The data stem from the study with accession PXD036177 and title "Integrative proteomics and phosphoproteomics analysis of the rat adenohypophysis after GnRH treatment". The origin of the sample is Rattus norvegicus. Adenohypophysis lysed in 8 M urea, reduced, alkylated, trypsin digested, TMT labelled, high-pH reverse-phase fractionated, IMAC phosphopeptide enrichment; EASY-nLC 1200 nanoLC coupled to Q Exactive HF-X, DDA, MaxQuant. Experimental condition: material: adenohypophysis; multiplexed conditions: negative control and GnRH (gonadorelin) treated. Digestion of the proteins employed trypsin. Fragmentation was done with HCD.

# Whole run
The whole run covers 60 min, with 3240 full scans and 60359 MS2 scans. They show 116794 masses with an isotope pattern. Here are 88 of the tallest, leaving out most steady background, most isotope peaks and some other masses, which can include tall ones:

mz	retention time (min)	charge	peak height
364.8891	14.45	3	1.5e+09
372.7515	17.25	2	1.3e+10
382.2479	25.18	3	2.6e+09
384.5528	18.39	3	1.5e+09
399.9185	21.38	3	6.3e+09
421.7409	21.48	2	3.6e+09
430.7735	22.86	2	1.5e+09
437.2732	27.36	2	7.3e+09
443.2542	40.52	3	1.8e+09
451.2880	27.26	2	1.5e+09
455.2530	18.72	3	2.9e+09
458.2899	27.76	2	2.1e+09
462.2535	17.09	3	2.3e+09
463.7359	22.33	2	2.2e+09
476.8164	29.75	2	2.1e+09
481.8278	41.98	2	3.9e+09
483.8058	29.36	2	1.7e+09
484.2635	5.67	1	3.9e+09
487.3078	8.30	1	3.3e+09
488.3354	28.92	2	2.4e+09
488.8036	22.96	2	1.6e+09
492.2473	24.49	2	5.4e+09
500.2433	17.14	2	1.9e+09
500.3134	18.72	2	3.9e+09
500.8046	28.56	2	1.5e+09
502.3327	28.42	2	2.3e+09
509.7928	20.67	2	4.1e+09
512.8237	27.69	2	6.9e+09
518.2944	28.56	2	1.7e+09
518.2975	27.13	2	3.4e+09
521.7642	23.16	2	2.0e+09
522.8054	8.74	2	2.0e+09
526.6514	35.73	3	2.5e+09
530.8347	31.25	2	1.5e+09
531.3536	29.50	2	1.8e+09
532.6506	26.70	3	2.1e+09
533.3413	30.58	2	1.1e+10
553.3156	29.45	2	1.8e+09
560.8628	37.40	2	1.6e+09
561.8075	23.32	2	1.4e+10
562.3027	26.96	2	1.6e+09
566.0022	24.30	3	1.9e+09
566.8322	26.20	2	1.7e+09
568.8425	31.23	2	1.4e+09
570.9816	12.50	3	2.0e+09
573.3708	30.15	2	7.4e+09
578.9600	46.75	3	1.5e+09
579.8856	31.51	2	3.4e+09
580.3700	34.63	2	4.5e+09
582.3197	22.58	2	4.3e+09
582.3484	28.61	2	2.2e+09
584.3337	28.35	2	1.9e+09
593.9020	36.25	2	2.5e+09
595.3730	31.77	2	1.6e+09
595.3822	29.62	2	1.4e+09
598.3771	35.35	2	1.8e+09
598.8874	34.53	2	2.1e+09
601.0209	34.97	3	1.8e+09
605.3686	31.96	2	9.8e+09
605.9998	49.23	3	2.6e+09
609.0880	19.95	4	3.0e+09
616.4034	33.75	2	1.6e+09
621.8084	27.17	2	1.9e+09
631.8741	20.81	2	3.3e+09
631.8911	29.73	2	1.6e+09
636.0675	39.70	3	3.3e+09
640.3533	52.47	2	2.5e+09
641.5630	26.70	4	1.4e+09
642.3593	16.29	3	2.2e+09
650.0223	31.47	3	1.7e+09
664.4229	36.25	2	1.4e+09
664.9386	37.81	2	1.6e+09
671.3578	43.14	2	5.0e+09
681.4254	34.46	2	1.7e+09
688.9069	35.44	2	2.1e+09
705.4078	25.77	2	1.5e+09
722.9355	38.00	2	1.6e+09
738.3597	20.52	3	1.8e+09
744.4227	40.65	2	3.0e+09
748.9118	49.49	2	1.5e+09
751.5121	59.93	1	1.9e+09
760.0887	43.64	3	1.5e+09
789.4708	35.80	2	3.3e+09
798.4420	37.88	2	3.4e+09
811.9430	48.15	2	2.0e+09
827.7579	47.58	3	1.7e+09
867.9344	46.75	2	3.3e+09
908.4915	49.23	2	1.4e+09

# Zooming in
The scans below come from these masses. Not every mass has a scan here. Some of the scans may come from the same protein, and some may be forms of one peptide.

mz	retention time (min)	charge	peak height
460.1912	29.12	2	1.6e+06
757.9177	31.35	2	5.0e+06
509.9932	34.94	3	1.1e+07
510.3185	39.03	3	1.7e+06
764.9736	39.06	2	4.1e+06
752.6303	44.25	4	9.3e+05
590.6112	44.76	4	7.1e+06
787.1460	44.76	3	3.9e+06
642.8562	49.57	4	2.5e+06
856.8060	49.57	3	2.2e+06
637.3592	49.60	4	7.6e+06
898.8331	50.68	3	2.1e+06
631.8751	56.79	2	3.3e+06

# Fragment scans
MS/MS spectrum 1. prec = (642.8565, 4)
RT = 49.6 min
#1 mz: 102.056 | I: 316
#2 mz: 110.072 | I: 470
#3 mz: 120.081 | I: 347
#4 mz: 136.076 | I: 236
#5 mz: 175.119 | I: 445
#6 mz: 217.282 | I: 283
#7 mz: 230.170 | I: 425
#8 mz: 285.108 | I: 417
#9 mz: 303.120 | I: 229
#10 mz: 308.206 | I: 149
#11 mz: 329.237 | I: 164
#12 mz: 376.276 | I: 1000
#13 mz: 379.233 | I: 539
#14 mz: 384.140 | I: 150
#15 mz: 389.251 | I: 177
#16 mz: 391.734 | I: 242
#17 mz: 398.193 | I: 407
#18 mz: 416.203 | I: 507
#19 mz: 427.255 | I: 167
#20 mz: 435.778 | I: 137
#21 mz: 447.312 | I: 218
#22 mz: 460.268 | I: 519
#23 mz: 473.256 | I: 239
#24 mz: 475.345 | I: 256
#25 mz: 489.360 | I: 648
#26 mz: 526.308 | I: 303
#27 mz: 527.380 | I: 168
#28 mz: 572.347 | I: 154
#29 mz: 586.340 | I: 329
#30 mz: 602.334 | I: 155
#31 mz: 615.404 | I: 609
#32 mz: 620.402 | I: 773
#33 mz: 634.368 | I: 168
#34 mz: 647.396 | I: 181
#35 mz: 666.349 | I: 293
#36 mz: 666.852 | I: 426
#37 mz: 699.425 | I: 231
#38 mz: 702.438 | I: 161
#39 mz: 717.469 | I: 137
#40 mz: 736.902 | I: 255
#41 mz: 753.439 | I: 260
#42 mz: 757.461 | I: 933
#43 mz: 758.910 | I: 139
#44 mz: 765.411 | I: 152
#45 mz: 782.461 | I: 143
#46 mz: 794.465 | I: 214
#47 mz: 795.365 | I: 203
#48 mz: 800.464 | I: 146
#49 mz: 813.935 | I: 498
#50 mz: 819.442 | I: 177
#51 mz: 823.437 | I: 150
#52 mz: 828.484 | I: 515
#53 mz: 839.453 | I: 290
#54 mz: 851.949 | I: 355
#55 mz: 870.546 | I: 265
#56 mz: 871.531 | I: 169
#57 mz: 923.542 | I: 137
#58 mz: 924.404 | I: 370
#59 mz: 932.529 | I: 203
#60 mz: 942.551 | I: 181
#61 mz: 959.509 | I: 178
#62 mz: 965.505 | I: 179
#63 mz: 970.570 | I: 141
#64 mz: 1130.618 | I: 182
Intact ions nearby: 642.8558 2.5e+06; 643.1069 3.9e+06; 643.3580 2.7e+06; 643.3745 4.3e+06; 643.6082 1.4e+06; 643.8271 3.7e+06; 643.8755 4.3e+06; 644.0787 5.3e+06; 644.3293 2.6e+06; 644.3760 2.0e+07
Ion assignments: 175.119 [y1], 389.251 [y3], 526.308 [y4], 753.439 [y6], 923.542 [y8], 765.411 [y14^2], 813.935 [y15^2], 473.256 [b2], 586.340 [b3], 699.425 [b4], 800.464 [b5], 942.551 [b7], 782.461 [b5-H2O], 102.056 [immonium E], 110.072 [immonium H], 230.170 [tag ion]
Proposed peptide: [+229.1629]-QDLLTAAPAAEIAEGLNLHTIR plus a sodium ion in place of a proton (+21.982 Da), site not determined (90%)
From: ADP-ribosylation factor-like protein 3 (Arl3, P37996)

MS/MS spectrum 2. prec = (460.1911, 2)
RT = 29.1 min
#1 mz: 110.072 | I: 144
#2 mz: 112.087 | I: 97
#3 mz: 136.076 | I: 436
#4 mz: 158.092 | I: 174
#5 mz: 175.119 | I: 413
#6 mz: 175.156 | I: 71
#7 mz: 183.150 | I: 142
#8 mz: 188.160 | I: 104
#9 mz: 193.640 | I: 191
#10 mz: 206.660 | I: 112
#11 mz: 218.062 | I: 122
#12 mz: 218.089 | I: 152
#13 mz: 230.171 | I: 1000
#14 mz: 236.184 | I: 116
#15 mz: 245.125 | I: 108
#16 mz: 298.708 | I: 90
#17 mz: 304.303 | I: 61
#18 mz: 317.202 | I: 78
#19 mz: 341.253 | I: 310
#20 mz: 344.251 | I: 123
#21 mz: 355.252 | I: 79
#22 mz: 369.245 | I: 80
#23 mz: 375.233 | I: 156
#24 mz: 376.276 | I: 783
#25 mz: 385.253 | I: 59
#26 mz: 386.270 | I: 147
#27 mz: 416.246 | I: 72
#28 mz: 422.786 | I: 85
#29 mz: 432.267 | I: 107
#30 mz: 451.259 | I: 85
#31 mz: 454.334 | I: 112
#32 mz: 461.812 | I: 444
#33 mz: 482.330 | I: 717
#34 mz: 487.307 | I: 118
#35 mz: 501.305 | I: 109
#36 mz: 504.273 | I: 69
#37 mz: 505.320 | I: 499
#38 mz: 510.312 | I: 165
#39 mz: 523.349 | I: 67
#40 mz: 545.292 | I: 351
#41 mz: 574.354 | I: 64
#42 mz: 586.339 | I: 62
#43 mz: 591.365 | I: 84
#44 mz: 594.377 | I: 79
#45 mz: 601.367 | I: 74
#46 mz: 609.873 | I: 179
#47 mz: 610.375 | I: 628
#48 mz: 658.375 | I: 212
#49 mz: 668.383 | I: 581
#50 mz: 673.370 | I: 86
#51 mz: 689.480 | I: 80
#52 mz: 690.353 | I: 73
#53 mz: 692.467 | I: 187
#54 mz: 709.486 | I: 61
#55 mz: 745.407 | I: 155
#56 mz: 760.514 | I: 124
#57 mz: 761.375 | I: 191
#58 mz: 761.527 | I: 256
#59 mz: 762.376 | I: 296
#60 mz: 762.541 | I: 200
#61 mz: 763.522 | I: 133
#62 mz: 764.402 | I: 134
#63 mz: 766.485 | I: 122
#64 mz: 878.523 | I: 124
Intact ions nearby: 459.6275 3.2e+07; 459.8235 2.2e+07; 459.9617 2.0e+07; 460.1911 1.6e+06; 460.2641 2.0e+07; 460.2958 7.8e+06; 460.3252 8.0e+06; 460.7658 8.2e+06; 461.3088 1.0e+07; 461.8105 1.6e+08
Ion assignments: nothing assigned
Proposed peptide: not identified

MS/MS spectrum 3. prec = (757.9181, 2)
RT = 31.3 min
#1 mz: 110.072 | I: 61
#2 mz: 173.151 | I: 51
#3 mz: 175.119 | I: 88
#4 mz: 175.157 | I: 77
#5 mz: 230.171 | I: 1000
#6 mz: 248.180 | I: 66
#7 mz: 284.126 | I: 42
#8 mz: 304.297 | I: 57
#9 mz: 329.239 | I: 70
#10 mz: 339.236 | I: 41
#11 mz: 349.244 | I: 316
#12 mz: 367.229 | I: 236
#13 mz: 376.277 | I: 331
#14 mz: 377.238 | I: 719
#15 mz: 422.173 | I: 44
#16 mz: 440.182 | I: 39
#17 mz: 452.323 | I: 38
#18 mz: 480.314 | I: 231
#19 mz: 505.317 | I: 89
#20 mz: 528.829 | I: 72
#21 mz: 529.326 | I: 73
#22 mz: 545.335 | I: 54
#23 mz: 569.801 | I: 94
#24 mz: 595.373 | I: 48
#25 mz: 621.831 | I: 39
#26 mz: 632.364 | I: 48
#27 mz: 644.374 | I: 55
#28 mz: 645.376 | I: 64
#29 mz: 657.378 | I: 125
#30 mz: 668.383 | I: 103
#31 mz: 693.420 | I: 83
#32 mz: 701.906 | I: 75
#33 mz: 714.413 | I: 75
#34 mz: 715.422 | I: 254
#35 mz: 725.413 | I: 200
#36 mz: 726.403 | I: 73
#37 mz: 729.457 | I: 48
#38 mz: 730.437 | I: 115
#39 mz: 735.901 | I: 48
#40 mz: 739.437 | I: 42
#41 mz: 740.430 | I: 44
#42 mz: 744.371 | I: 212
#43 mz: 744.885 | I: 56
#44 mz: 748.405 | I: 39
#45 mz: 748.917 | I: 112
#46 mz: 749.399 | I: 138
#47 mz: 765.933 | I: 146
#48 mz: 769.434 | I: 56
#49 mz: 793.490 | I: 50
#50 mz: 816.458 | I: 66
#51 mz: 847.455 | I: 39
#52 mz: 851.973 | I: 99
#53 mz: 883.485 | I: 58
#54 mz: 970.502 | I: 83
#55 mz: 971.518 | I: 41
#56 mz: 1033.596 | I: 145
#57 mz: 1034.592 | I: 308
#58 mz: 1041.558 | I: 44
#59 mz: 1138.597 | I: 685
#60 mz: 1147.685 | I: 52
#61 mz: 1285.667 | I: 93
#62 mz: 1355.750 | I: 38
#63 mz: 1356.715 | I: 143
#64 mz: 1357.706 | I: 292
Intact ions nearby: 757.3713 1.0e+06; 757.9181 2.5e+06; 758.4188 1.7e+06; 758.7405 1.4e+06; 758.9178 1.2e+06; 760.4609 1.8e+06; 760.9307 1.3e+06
Ion assignments: 376.277 [y1], 505.317 [y2], 668.383 [y3], 769.434 [y4], 883.485 [y5], 970.502 [y6], 1041.558 [y7], 1138.597 [y8], 569.801 [y8^2], 377.238 [b1], 545.335 [b3], 632.364 [b4], 847.455 [b6], 349.244 [a1], 748.917 [precursor-H2O^2], 749.399 [precursor-NH3^2], 230.171 [tag ion]
Proposed peptide: [+229.1629]-FPASNTYEK[+229.1629] (99%)
From: Syntaphilin (Snph, B5DF41)

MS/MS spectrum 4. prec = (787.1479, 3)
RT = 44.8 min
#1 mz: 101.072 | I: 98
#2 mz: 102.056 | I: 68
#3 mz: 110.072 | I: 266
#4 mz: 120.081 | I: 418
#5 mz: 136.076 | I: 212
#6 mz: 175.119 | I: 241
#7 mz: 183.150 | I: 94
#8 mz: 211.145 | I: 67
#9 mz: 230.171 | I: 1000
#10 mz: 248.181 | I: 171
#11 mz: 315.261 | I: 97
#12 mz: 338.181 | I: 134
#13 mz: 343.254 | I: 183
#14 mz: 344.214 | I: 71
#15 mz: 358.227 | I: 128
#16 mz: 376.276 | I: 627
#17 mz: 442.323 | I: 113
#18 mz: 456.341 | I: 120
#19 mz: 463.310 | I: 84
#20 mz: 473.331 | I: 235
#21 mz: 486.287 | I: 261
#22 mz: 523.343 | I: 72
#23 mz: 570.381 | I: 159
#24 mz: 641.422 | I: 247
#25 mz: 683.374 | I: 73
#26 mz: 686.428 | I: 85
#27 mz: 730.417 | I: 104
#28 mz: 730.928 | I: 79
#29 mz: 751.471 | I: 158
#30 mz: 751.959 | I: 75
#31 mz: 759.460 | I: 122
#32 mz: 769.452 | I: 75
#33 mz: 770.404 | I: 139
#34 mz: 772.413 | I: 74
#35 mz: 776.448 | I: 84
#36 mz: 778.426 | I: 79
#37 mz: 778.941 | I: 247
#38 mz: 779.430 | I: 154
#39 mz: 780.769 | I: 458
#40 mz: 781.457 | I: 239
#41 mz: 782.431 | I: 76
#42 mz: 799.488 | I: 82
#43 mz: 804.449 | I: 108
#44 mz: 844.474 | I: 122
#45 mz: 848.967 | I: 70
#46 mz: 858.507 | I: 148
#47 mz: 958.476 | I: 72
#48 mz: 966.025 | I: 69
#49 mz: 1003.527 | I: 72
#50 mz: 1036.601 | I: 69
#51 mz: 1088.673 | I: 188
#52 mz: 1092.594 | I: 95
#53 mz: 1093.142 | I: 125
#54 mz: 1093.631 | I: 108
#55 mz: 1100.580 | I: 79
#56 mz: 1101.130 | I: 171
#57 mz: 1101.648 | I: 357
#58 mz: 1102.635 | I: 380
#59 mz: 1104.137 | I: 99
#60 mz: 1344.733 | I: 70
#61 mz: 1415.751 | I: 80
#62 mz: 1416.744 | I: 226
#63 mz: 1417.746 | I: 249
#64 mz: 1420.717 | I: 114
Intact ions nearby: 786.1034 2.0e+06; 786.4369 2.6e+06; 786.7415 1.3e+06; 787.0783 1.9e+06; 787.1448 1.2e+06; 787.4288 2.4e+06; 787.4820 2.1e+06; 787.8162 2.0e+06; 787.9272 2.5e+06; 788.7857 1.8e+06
Ion assignments: 175.119 [y1], 858.507 [y7], 730.417 [y10^2], 751.471 [b7^2], 1036.601 [b12^2], 1093.142 [b13^2], 781.457 [precursor-NH3^3], 101.072 [immonium Q], 102.056 [immonium E], 230.171 [tag ion]
Proposed peptide: [+229.1629]-K[+229.1629]LAEEK[+229.1629]DELLSQIR (90%)
From: Leucine-rich repeat flightless-interacting protein 2 (Lrrfip2, Q4V7E8)

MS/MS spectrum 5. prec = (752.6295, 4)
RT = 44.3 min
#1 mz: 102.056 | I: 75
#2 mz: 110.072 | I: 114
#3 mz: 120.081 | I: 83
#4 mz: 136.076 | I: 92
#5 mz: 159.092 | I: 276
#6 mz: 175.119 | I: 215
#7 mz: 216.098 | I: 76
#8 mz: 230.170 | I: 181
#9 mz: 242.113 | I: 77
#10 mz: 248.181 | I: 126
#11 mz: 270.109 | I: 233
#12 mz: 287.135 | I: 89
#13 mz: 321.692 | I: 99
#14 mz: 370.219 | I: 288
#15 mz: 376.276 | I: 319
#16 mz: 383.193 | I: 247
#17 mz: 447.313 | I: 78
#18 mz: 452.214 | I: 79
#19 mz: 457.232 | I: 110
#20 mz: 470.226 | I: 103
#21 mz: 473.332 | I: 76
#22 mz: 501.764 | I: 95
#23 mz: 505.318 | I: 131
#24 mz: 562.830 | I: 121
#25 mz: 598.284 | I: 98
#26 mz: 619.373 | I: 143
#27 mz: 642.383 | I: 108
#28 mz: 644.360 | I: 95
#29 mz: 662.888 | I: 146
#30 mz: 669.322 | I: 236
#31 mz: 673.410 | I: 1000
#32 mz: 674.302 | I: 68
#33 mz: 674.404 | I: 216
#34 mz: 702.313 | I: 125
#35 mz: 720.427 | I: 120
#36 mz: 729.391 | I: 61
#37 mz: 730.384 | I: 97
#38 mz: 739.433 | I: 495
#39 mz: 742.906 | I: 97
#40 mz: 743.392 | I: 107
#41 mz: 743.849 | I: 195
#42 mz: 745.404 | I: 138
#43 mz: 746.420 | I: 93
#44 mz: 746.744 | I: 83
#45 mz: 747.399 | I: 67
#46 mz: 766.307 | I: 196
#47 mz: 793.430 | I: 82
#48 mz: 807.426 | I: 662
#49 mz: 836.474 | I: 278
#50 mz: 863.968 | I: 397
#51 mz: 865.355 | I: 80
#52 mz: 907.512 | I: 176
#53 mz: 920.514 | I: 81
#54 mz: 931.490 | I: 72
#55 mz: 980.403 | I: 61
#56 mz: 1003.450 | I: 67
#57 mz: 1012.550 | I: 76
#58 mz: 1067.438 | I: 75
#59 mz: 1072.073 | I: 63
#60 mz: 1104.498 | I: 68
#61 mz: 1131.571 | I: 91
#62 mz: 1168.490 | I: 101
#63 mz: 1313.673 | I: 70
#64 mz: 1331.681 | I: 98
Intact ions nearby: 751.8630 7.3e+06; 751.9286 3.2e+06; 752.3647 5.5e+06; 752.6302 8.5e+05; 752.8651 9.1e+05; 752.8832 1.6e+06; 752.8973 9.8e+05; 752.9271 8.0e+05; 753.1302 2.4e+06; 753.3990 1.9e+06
Ion assignments: 175.119 [y1], 766.307 [y6], 980.403 [y8], 1067.438 [y9], 1168.490 [y10], 562.830 [b5^2], 619.373 [b6^2], 662.888 [b7^2], 742.906 [b8^2], 807.426 [b9^2], 863.968 [b10^2], 920.514 [b11^2], 1072.073 [b14^2], 1003.450 [y9-CH4SO], 1104.498 [y10-CH4SO], 102.056 [immonium E], 136.076 [immonium Y], 230.170 [tag ion]
Proposed peptide: [+229.1629]-YK[+229.1629]YPNISC[+57.0215]ELLTSDVSQM[+15.9949]NDR (99%)
From: Protein phosphatase 6, regulatory subunit 3 (Ppp6r3, A0ABK0LZ23)
Likely co-fragmented peptide: [+229.1629]-SGAQATWAELSWPHEK[+229.1629] [z=3] - 376.276 [y1], 505.318 [y2], 642.383 [y3], 644.360 [b5], 739.433 [y4], 745.404 [b6], 931.490 [b7], 1012.550 [y6], 1131.571 [b9], 1331.681 [b11]

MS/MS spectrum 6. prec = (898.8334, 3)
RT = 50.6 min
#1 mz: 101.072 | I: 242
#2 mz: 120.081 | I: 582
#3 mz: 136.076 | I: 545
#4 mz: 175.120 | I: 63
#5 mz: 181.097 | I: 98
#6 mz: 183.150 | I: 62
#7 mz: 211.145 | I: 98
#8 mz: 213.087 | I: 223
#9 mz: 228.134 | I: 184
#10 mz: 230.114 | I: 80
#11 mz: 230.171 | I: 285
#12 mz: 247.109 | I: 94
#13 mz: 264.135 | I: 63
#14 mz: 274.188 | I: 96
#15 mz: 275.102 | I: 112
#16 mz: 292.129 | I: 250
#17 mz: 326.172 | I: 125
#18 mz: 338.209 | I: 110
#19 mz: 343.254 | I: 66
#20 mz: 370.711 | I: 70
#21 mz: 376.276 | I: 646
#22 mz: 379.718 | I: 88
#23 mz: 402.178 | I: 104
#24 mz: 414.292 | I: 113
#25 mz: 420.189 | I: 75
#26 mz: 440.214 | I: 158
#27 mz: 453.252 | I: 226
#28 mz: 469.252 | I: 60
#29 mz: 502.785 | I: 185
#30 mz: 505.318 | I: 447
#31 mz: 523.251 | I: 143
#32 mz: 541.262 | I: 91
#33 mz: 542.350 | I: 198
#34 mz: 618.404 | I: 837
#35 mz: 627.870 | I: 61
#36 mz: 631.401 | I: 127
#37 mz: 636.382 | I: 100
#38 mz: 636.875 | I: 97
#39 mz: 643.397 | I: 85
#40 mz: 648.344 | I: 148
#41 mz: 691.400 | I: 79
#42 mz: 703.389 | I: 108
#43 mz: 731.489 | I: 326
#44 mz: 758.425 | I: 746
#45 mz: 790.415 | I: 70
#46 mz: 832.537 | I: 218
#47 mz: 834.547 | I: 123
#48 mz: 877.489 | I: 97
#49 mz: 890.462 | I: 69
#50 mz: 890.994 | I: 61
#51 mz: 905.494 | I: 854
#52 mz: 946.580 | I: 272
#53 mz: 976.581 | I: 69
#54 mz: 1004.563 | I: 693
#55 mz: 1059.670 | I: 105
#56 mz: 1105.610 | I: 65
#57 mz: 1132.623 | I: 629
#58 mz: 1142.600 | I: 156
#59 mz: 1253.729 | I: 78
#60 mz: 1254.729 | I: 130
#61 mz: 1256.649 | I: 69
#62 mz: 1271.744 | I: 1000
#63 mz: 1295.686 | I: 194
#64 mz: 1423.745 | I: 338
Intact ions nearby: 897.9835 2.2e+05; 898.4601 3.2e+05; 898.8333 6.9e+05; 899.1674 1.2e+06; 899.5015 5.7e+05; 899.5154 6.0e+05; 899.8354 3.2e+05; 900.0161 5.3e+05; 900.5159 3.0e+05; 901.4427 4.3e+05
Ion assignments: 376.276 [y1], 505.318 [y2], 618.404 [y3], 731.489 [y4], 832.537 [y5], 946.580 [y6], 1059.670 [y7], 1271.744 [y9], 636.382 [y9^2], 414.292 [b2], 542.350 [b3], 643.397 [b4], 758.425 [b5], 905.494 [b6], 1004.563 [b7], 1132.623 [b8], 1295.686 [b9], 1423.745 [b10], 1253.729 [y9-H2O], 691.400 [y10-H2O^2], 213.087 [int(PD)], 228.134 [int(VQ)], 230.114 [int(QT)], 264.135 [int(QY-CO)], 292.129 [int(QY)], 326.172 [int(PDL)], 420.189 [int(QYQ)], 440.214 [int(PDLN)], 541.262 [int(PDLNT)], 101.072 [immonium Q], 120.081 [immonium F], 136.076 [immonium Y], 230.171 [tag ion]
Proposed peptide: [+229.1629]-AIQTDFVQYQPDLNTILEK[+229.1629] (99%)
From: Syntaphilin (Snph, B5DF41)

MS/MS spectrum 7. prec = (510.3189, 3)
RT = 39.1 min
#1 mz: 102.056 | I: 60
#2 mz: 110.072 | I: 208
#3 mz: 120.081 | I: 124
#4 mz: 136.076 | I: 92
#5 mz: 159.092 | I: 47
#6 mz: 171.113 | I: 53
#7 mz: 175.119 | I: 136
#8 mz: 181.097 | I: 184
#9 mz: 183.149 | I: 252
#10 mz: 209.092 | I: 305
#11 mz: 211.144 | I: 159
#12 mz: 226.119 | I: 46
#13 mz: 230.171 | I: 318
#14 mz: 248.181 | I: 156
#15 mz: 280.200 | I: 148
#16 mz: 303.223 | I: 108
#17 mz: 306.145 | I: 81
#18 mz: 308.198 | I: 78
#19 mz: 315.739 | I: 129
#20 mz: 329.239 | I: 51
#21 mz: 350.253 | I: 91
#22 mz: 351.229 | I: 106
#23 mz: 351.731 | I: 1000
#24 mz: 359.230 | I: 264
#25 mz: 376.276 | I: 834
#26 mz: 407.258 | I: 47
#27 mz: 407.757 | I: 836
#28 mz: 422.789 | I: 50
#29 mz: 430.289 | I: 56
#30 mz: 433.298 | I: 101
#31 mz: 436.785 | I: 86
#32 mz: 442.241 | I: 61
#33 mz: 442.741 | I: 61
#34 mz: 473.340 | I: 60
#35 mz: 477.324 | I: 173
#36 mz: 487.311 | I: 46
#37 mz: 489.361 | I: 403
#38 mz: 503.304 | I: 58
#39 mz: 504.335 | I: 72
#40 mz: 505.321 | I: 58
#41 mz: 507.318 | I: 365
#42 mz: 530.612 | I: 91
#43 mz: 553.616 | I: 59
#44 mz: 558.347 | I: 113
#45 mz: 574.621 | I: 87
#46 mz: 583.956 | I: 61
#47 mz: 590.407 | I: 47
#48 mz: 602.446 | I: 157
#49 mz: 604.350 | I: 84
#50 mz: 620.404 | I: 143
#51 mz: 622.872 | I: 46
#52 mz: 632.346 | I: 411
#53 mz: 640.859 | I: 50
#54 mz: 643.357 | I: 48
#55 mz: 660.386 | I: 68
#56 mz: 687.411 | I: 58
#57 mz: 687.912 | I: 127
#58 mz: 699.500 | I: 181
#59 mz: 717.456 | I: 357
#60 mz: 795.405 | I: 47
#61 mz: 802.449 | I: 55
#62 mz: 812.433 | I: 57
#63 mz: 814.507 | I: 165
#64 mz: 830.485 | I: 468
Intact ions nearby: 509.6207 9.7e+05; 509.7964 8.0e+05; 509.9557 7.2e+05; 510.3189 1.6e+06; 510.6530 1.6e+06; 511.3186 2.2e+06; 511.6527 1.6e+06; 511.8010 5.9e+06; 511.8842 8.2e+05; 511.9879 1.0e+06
Ion assignments: 376.276 [y1], 489.361 [y2], 602.446 [y3], 699.500 [y4], 350.253 [y4^2], 329.239 [b1], 503.304 [b3], 632.346 [b4], 812.433 [b6-H2O], 604.350 [a4], 102.056 [immonium E], 230.171 [tag ion]
Proposed peptide: [+229.1629]-VSSEPTPLLK[+229.1629] (99%)
From: AT hook, DNA binding motif, containing 1 (Ahdc1, D4A5R3)

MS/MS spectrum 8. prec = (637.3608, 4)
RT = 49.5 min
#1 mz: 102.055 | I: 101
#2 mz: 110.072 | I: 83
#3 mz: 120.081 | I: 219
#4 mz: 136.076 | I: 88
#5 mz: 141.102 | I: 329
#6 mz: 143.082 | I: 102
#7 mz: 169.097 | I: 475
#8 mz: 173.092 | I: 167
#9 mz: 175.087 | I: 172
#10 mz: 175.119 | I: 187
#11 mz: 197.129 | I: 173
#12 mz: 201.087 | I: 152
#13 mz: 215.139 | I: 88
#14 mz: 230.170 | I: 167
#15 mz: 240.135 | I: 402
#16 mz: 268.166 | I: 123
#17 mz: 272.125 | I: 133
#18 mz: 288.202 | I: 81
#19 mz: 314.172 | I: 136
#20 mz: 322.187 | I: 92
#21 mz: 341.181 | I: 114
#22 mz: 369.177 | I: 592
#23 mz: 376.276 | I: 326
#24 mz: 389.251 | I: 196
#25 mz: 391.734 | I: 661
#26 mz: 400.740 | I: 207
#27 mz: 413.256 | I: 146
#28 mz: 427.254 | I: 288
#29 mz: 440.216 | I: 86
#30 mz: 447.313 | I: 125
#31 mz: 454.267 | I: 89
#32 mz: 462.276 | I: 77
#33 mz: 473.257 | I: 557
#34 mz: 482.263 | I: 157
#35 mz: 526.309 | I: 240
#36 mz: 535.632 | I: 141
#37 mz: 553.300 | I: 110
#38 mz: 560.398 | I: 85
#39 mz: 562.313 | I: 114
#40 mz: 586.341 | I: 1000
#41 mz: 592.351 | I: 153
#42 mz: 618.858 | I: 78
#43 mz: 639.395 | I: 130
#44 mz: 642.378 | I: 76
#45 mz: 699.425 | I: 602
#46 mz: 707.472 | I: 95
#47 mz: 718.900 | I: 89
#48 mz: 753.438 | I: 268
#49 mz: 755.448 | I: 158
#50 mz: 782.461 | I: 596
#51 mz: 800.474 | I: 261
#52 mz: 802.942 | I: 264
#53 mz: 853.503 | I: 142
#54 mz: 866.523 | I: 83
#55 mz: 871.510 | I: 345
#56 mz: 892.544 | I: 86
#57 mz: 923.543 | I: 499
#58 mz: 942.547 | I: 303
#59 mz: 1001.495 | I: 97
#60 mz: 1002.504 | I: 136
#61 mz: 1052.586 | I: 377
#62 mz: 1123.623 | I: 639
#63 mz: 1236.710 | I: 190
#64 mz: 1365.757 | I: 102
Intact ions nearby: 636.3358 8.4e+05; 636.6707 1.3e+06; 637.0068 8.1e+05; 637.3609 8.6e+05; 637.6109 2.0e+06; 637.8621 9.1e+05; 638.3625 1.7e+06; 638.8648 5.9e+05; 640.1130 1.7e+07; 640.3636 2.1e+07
Relative to scan 1, this peptide measures about 21.98 Da lighter. The peaks in common include that scan's b4, b5, b7, y1, y3, y4, y6 and y8. Moved by the same mass, divided by the ion's charge: that scan's y15^2 to 802.942.
Ion assignments: 175.119 [y1], 288.202 [y2], 389.251 [y3], 526.309 [y4], 639.395 [y5], 753.438 [y6], 866.523 [y7], 923.543 [y8], 462.276 [y8^2], 1052.586 [y9], 1123.623 [y10], 562.313 [y10^2], 1236.710 [y11], 618.858 [y11^2], 1365.757 [y12], 718.900 [y13^2], 802.942 [y15^2], 535.632 [y15^3], 473.257 [b2], 586.341 [b3], 699.425 [b4], 800.474 [b5], 871.510 [b6], 942.547 [b7], 782.461 [b5-H2O], 853.503 [b6-H2O], 141.102 [int(AP-CO)], 143.082 [int(AA)], 169.097 [int(AP)], 173.092 [int(TA)], 197.129 [int(LT-H2O)], 201.087 [int(AE)], 215.139 [int(LT)], 240.135 [int(AAP)], 272.125 [int(AAE)], 314.172 [int(AEI)], 341.181 [int(TAAP)], 369.177 [int(PAAE)], 482.263 [int(PAAEI)], 553.300 [int(PAAEIA)], 102.055 [immonium E], 110.072 [immonium H], 230.170 [tag ion]
Proposed peptide: [+229.1629]-QDLLTAAPAAEIAEGLNLHTIR (99%)
From: ADP-ribosylation factor-like protein 3 (Arl3, P37996)

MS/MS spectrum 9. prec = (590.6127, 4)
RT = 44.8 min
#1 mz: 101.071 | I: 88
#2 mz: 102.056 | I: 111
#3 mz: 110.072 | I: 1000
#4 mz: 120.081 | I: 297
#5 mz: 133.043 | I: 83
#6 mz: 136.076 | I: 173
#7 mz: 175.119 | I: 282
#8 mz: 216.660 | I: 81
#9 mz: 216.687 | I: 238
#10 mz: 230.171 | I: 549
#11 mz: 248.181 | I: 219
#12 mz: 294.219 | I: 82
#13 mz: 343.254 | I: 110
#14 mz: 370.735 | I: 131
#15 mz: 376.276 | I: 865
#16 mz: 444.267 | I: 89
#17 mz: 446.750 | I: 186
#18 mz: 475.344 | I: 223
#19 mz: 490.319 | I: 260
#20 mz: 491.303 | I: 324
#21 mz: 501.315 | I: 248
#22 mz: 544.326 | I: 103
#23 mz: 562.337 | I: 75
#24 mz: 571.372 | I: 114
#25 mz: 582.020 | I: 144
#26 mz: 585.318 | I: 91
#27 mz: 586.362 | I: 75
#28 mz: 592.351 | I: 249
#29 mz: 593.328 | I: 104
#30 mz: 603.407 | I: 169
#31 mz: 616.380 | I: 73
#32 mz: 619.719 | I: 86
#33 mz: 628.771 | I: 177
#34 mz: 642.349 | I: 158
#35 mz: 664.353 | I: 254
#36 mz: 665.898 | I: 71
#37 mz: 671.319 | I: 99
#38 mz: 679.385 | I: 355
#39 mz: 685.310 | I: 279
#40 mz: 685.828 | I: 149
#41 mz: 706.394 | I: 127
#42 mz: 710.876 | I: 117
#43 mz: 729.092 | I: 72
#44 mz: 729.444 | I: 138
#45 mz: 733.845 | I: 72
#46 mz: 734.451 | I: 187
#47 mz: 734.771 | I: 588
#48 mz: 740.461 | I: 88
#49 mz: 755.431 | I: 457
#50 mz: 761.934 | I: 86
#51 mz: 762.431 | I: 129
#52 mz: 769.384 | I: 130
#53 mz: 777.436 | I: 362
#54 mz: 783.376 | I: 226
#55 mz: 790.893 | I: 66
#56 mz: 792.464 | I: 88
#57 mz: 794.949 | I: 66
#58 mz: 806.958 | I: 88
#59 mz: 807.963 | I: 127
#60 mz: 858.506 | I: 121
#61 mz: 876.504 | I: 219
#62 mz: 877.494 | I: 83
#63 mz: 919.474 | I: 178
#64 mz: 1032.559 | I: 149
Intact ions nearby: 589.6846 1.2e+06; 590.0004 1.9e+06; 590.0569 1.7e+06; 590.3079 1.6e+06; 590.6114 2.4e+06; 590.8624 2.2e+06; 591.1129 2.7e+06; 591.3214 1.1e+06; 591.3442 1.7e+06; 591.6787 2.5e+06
Ion assignments: 175.119 [y1], 616.380 [y5], 858.506 [y7], 665.898 [y9^2], 444.267 [y9^3], 794.949 [y11^2], 294.219 [b1^2], 501.315 [b7^3], 544.326 [b8^3], 582.020 [b9^3], 619.719 [b10^3], 586.362 [precursor-NH3^4], 101.071 [immonium Q], 102.056 [immonium E], 230.171 [tag ion]
Proposed peptide: [+229.1629]-K[+229.1629]LAEEK[+229.1629]DELLSQIR (90%)
From: Leucine-rich repeat flightless-interacting protein 2 (Lrrfip2, Q4V7E8)

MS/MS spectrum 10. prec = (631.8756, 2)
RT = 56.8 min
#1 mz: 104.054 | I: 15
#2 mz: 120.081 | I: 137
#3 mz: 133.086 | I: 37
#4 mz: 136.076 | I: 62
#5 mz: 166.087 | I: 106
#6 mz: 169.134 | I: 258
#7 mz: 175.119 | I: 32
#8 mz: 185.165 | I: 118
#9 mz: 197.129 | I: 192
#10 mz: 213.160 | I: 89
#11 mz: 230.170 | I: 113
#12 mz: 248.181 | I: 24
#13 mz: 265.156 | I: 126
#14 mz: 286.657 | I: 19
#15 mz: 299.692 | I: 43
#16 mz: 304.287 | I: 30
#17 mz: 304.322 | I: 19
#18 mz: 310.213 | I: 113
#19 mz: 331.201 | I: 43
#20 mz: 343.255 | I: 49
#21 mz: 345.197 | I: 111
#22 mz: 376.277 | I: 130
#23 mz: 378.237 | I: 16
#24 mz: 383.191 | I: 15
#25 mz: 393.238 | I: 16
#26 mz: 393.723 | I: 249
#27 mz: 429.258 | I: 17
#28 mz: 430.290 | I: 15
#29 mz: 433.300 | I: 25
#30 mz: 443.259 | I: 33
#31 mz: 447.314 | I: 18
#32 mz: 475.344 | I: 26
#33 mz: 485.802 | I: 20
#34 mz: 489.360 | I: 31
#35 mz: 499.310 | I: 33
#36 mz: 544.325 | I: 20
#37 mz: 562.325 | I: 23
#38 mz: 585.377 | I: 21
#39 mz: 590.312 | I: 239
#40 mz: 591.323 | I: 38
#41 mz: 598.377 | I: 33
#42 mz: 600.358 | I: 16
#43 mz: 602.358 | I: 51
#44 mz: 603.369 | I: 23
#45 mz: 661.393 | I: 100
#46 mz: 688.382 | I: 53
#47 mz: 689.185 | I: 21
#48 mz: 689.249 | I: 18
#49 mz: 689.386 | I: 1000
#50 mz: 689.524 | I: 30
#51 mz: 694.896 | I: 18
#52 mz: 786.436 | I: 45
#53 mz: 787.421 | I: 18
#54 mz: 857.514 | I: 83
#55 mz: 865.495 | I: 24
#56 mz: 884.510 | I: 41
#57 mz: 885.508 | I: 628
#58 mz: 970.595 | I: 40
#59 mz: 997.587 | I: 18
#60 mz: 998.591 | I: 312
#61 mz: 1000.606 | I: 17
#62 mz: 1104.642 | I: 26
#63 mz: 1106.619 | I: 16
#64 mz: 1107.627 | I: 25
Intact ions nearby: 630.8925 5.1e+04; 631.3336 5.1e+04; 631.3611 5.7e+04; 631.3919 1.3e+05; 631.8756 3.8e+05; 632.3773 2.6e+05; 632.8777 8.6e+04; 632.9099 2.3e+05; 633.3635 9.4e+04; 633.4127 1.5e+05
Ion assignments: 166.087 [y1], 265.156 [y2], 378.237 [y3], 343.255 [b1], 430.290 [b2], 590.312 [b3], 689.386 [b4], 786.436 [b5], 885.508 [b6], 998.591 [b7], 562.325 [a3], 661.393 [a4], 857.514 [a6], 970.595 [a7], 169.134 [int(VP-CO)], 185.165 [int(VL-CO)], 197.129 [int(VP)], 213.160 [int(VL)], 310.213 [int(PVL)], 120.081 [immonium F], 230.170 [tag ion]
Proposed peptide: [+229.1629]-LSC[+57.0215]VPVLVF (99%)
From: ADP-ribosylation factor-like protein 3 (Arl3, P37996)

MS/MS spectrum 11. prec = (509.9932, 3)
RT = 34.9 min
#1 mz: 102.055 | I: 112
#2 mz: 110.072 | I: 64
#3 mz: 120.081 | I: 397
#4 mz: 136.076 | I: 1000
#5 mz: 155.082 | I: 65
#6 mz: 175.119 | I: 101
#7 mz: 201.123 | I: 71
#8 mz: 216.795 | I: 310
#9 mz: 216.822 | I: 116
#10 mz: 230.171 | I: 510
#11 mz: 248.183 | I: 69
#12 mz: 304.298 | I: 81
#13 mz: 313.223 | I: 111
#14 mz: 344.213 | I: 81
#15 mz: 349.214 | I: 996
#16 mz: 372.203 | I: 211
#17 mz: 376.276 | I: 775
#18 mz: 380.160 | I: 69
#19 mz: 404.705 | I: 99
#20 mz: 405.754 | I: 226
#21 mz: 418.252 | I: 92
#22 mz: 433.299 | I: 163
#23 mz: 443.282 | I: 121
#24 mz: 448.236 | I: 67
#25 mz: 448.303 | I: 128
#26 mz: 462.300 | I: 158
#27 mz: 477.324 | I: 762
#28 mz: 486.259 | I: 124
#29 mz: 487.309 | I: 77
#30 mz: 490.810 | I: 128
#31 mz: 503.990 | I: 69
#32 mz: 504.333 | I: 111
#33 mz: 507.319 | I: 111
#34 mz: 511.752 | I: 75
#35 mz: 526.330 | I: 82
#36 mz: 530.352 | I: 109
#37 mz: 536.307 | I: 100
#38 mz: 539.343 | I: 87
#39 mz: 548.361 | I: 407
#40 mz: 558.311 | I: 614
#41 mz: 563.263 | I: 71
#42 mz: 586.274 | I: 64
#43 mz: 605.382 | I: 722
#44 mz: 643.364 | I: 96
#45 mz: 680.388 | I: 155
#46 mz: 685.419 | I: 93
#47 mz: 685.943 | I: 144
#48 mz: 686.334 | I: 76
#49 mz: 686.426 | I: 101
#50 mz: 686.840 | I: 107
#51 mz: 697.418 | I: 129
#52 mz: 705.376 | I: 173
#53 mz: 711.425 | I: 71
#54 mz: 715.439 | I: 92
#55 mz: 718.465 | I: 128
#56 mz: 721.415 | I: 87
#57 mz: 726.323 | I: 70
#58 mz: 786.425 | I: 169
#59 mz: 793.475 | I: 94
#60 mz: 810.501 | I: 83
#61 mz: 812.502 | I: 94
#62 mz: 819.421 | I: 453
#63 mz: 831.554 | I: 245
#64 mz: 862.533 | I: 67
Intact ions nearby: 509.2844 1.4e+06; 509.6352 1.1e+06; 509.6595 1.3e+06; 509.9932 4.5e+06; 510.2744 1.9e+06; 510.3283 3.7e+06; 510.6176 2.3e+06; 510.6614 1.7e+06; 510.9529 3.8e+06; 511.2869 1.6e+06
Ion assignments: 376.276 [y1], 477.324 [y2], 548.361 [y3], 605.382 [y4], 718.465 [y5], 831.554 [y6], 697.418 [b4], 349.214 [b4^2], 810.501 [b5], 405.754 [b5^2], 462.300 [b6^2], 490.810 [b7^2], 526.330 [b8^2], 530.352 [y3-H2O], 680.388 [b4-NH3], 793.475 [b5-NH3], 503.990 [precursor-H2O^3], 230.171 [tag ion]
Proposed peptide: [+229.1629]-RPVDLLGATK[+229.1629] (99%)
From: DOP1 leucine zipper like protein B (Dop1b, A0ABK0LFK5)
Likely co-fragmented peptide: [+229.1629]-NVDFNYATK[+229.1629] [z=3] - 443.282 [b2], 558.311 [b3], 705.376 [b4], 711.425 [y4], 819.421 [b5]

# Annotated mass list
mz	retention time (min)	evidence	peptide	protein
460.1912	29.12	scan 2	unassigned	-
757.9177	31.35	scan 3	[+229.1629]-FPASNTYEK[+229.1629]	Snph
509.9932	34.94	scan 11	[+229.1629]-RPVDLLGATK[+229.1629]	Dop1b
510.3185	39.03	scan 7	[+229.1629]-VSSEPTPLLK[+229.1629]	Ahdc1
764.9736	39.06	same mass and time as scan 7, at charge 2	[+229.1629]-VSSEPTPLLK[+229.1629]	Ahdc1
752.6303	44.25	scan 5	[+229.1629]-YK[+229.1629]YPNISC[+57.0215]ELLTSDVSQM[+15.9949]NDR	Ppp6r3
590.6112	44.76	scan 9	[+229.1629]-K[+229.1629]LAEEK[+229.1629]DELLSQIR	Lrrfip2
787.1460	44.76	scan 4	[+229.1629]-K[+229.1629]LAEEK[+229.1629]DELLSQIR	Lrrfip2
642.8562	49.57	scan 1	[+229.1629]-QDLLTAAPAAEIAEGLNLHTIR with a sodium ion in place of a proton (+21.982 Da); the site is not settled	Arl3
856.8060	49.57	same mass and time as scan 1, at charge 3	[+229.1629]-QDLLTAAPAAEIAEGLNLHTIR + a sodium ion in place of a proton (+21.982 Da) (site open)	Arl3
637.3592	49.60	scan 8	[+229.1629]-QDLLTAAPAAEIAEGLNLHTIR	Arl3
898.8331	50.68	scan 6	[+229.1629]-AIQTDFVQYQPDLNTILEK[+229.1629]	Snph
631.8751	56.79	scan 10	[+229.1629]-LSC[+57.0215]VPVLVF	Arl3

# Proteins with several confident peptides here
- Scans 1, 8 and 10: 2 peptides of ADP-ribosylation factor-like protein 3 (Arl3, P37996). These scans cover residues 116-124 and 128-149 of its 182 residues.
- Scans 3 and 6: 2 peptides of Syntaphilin (Snph, B5DF41). These scans cover residues 287-295 and 313-331 of its 504 residues.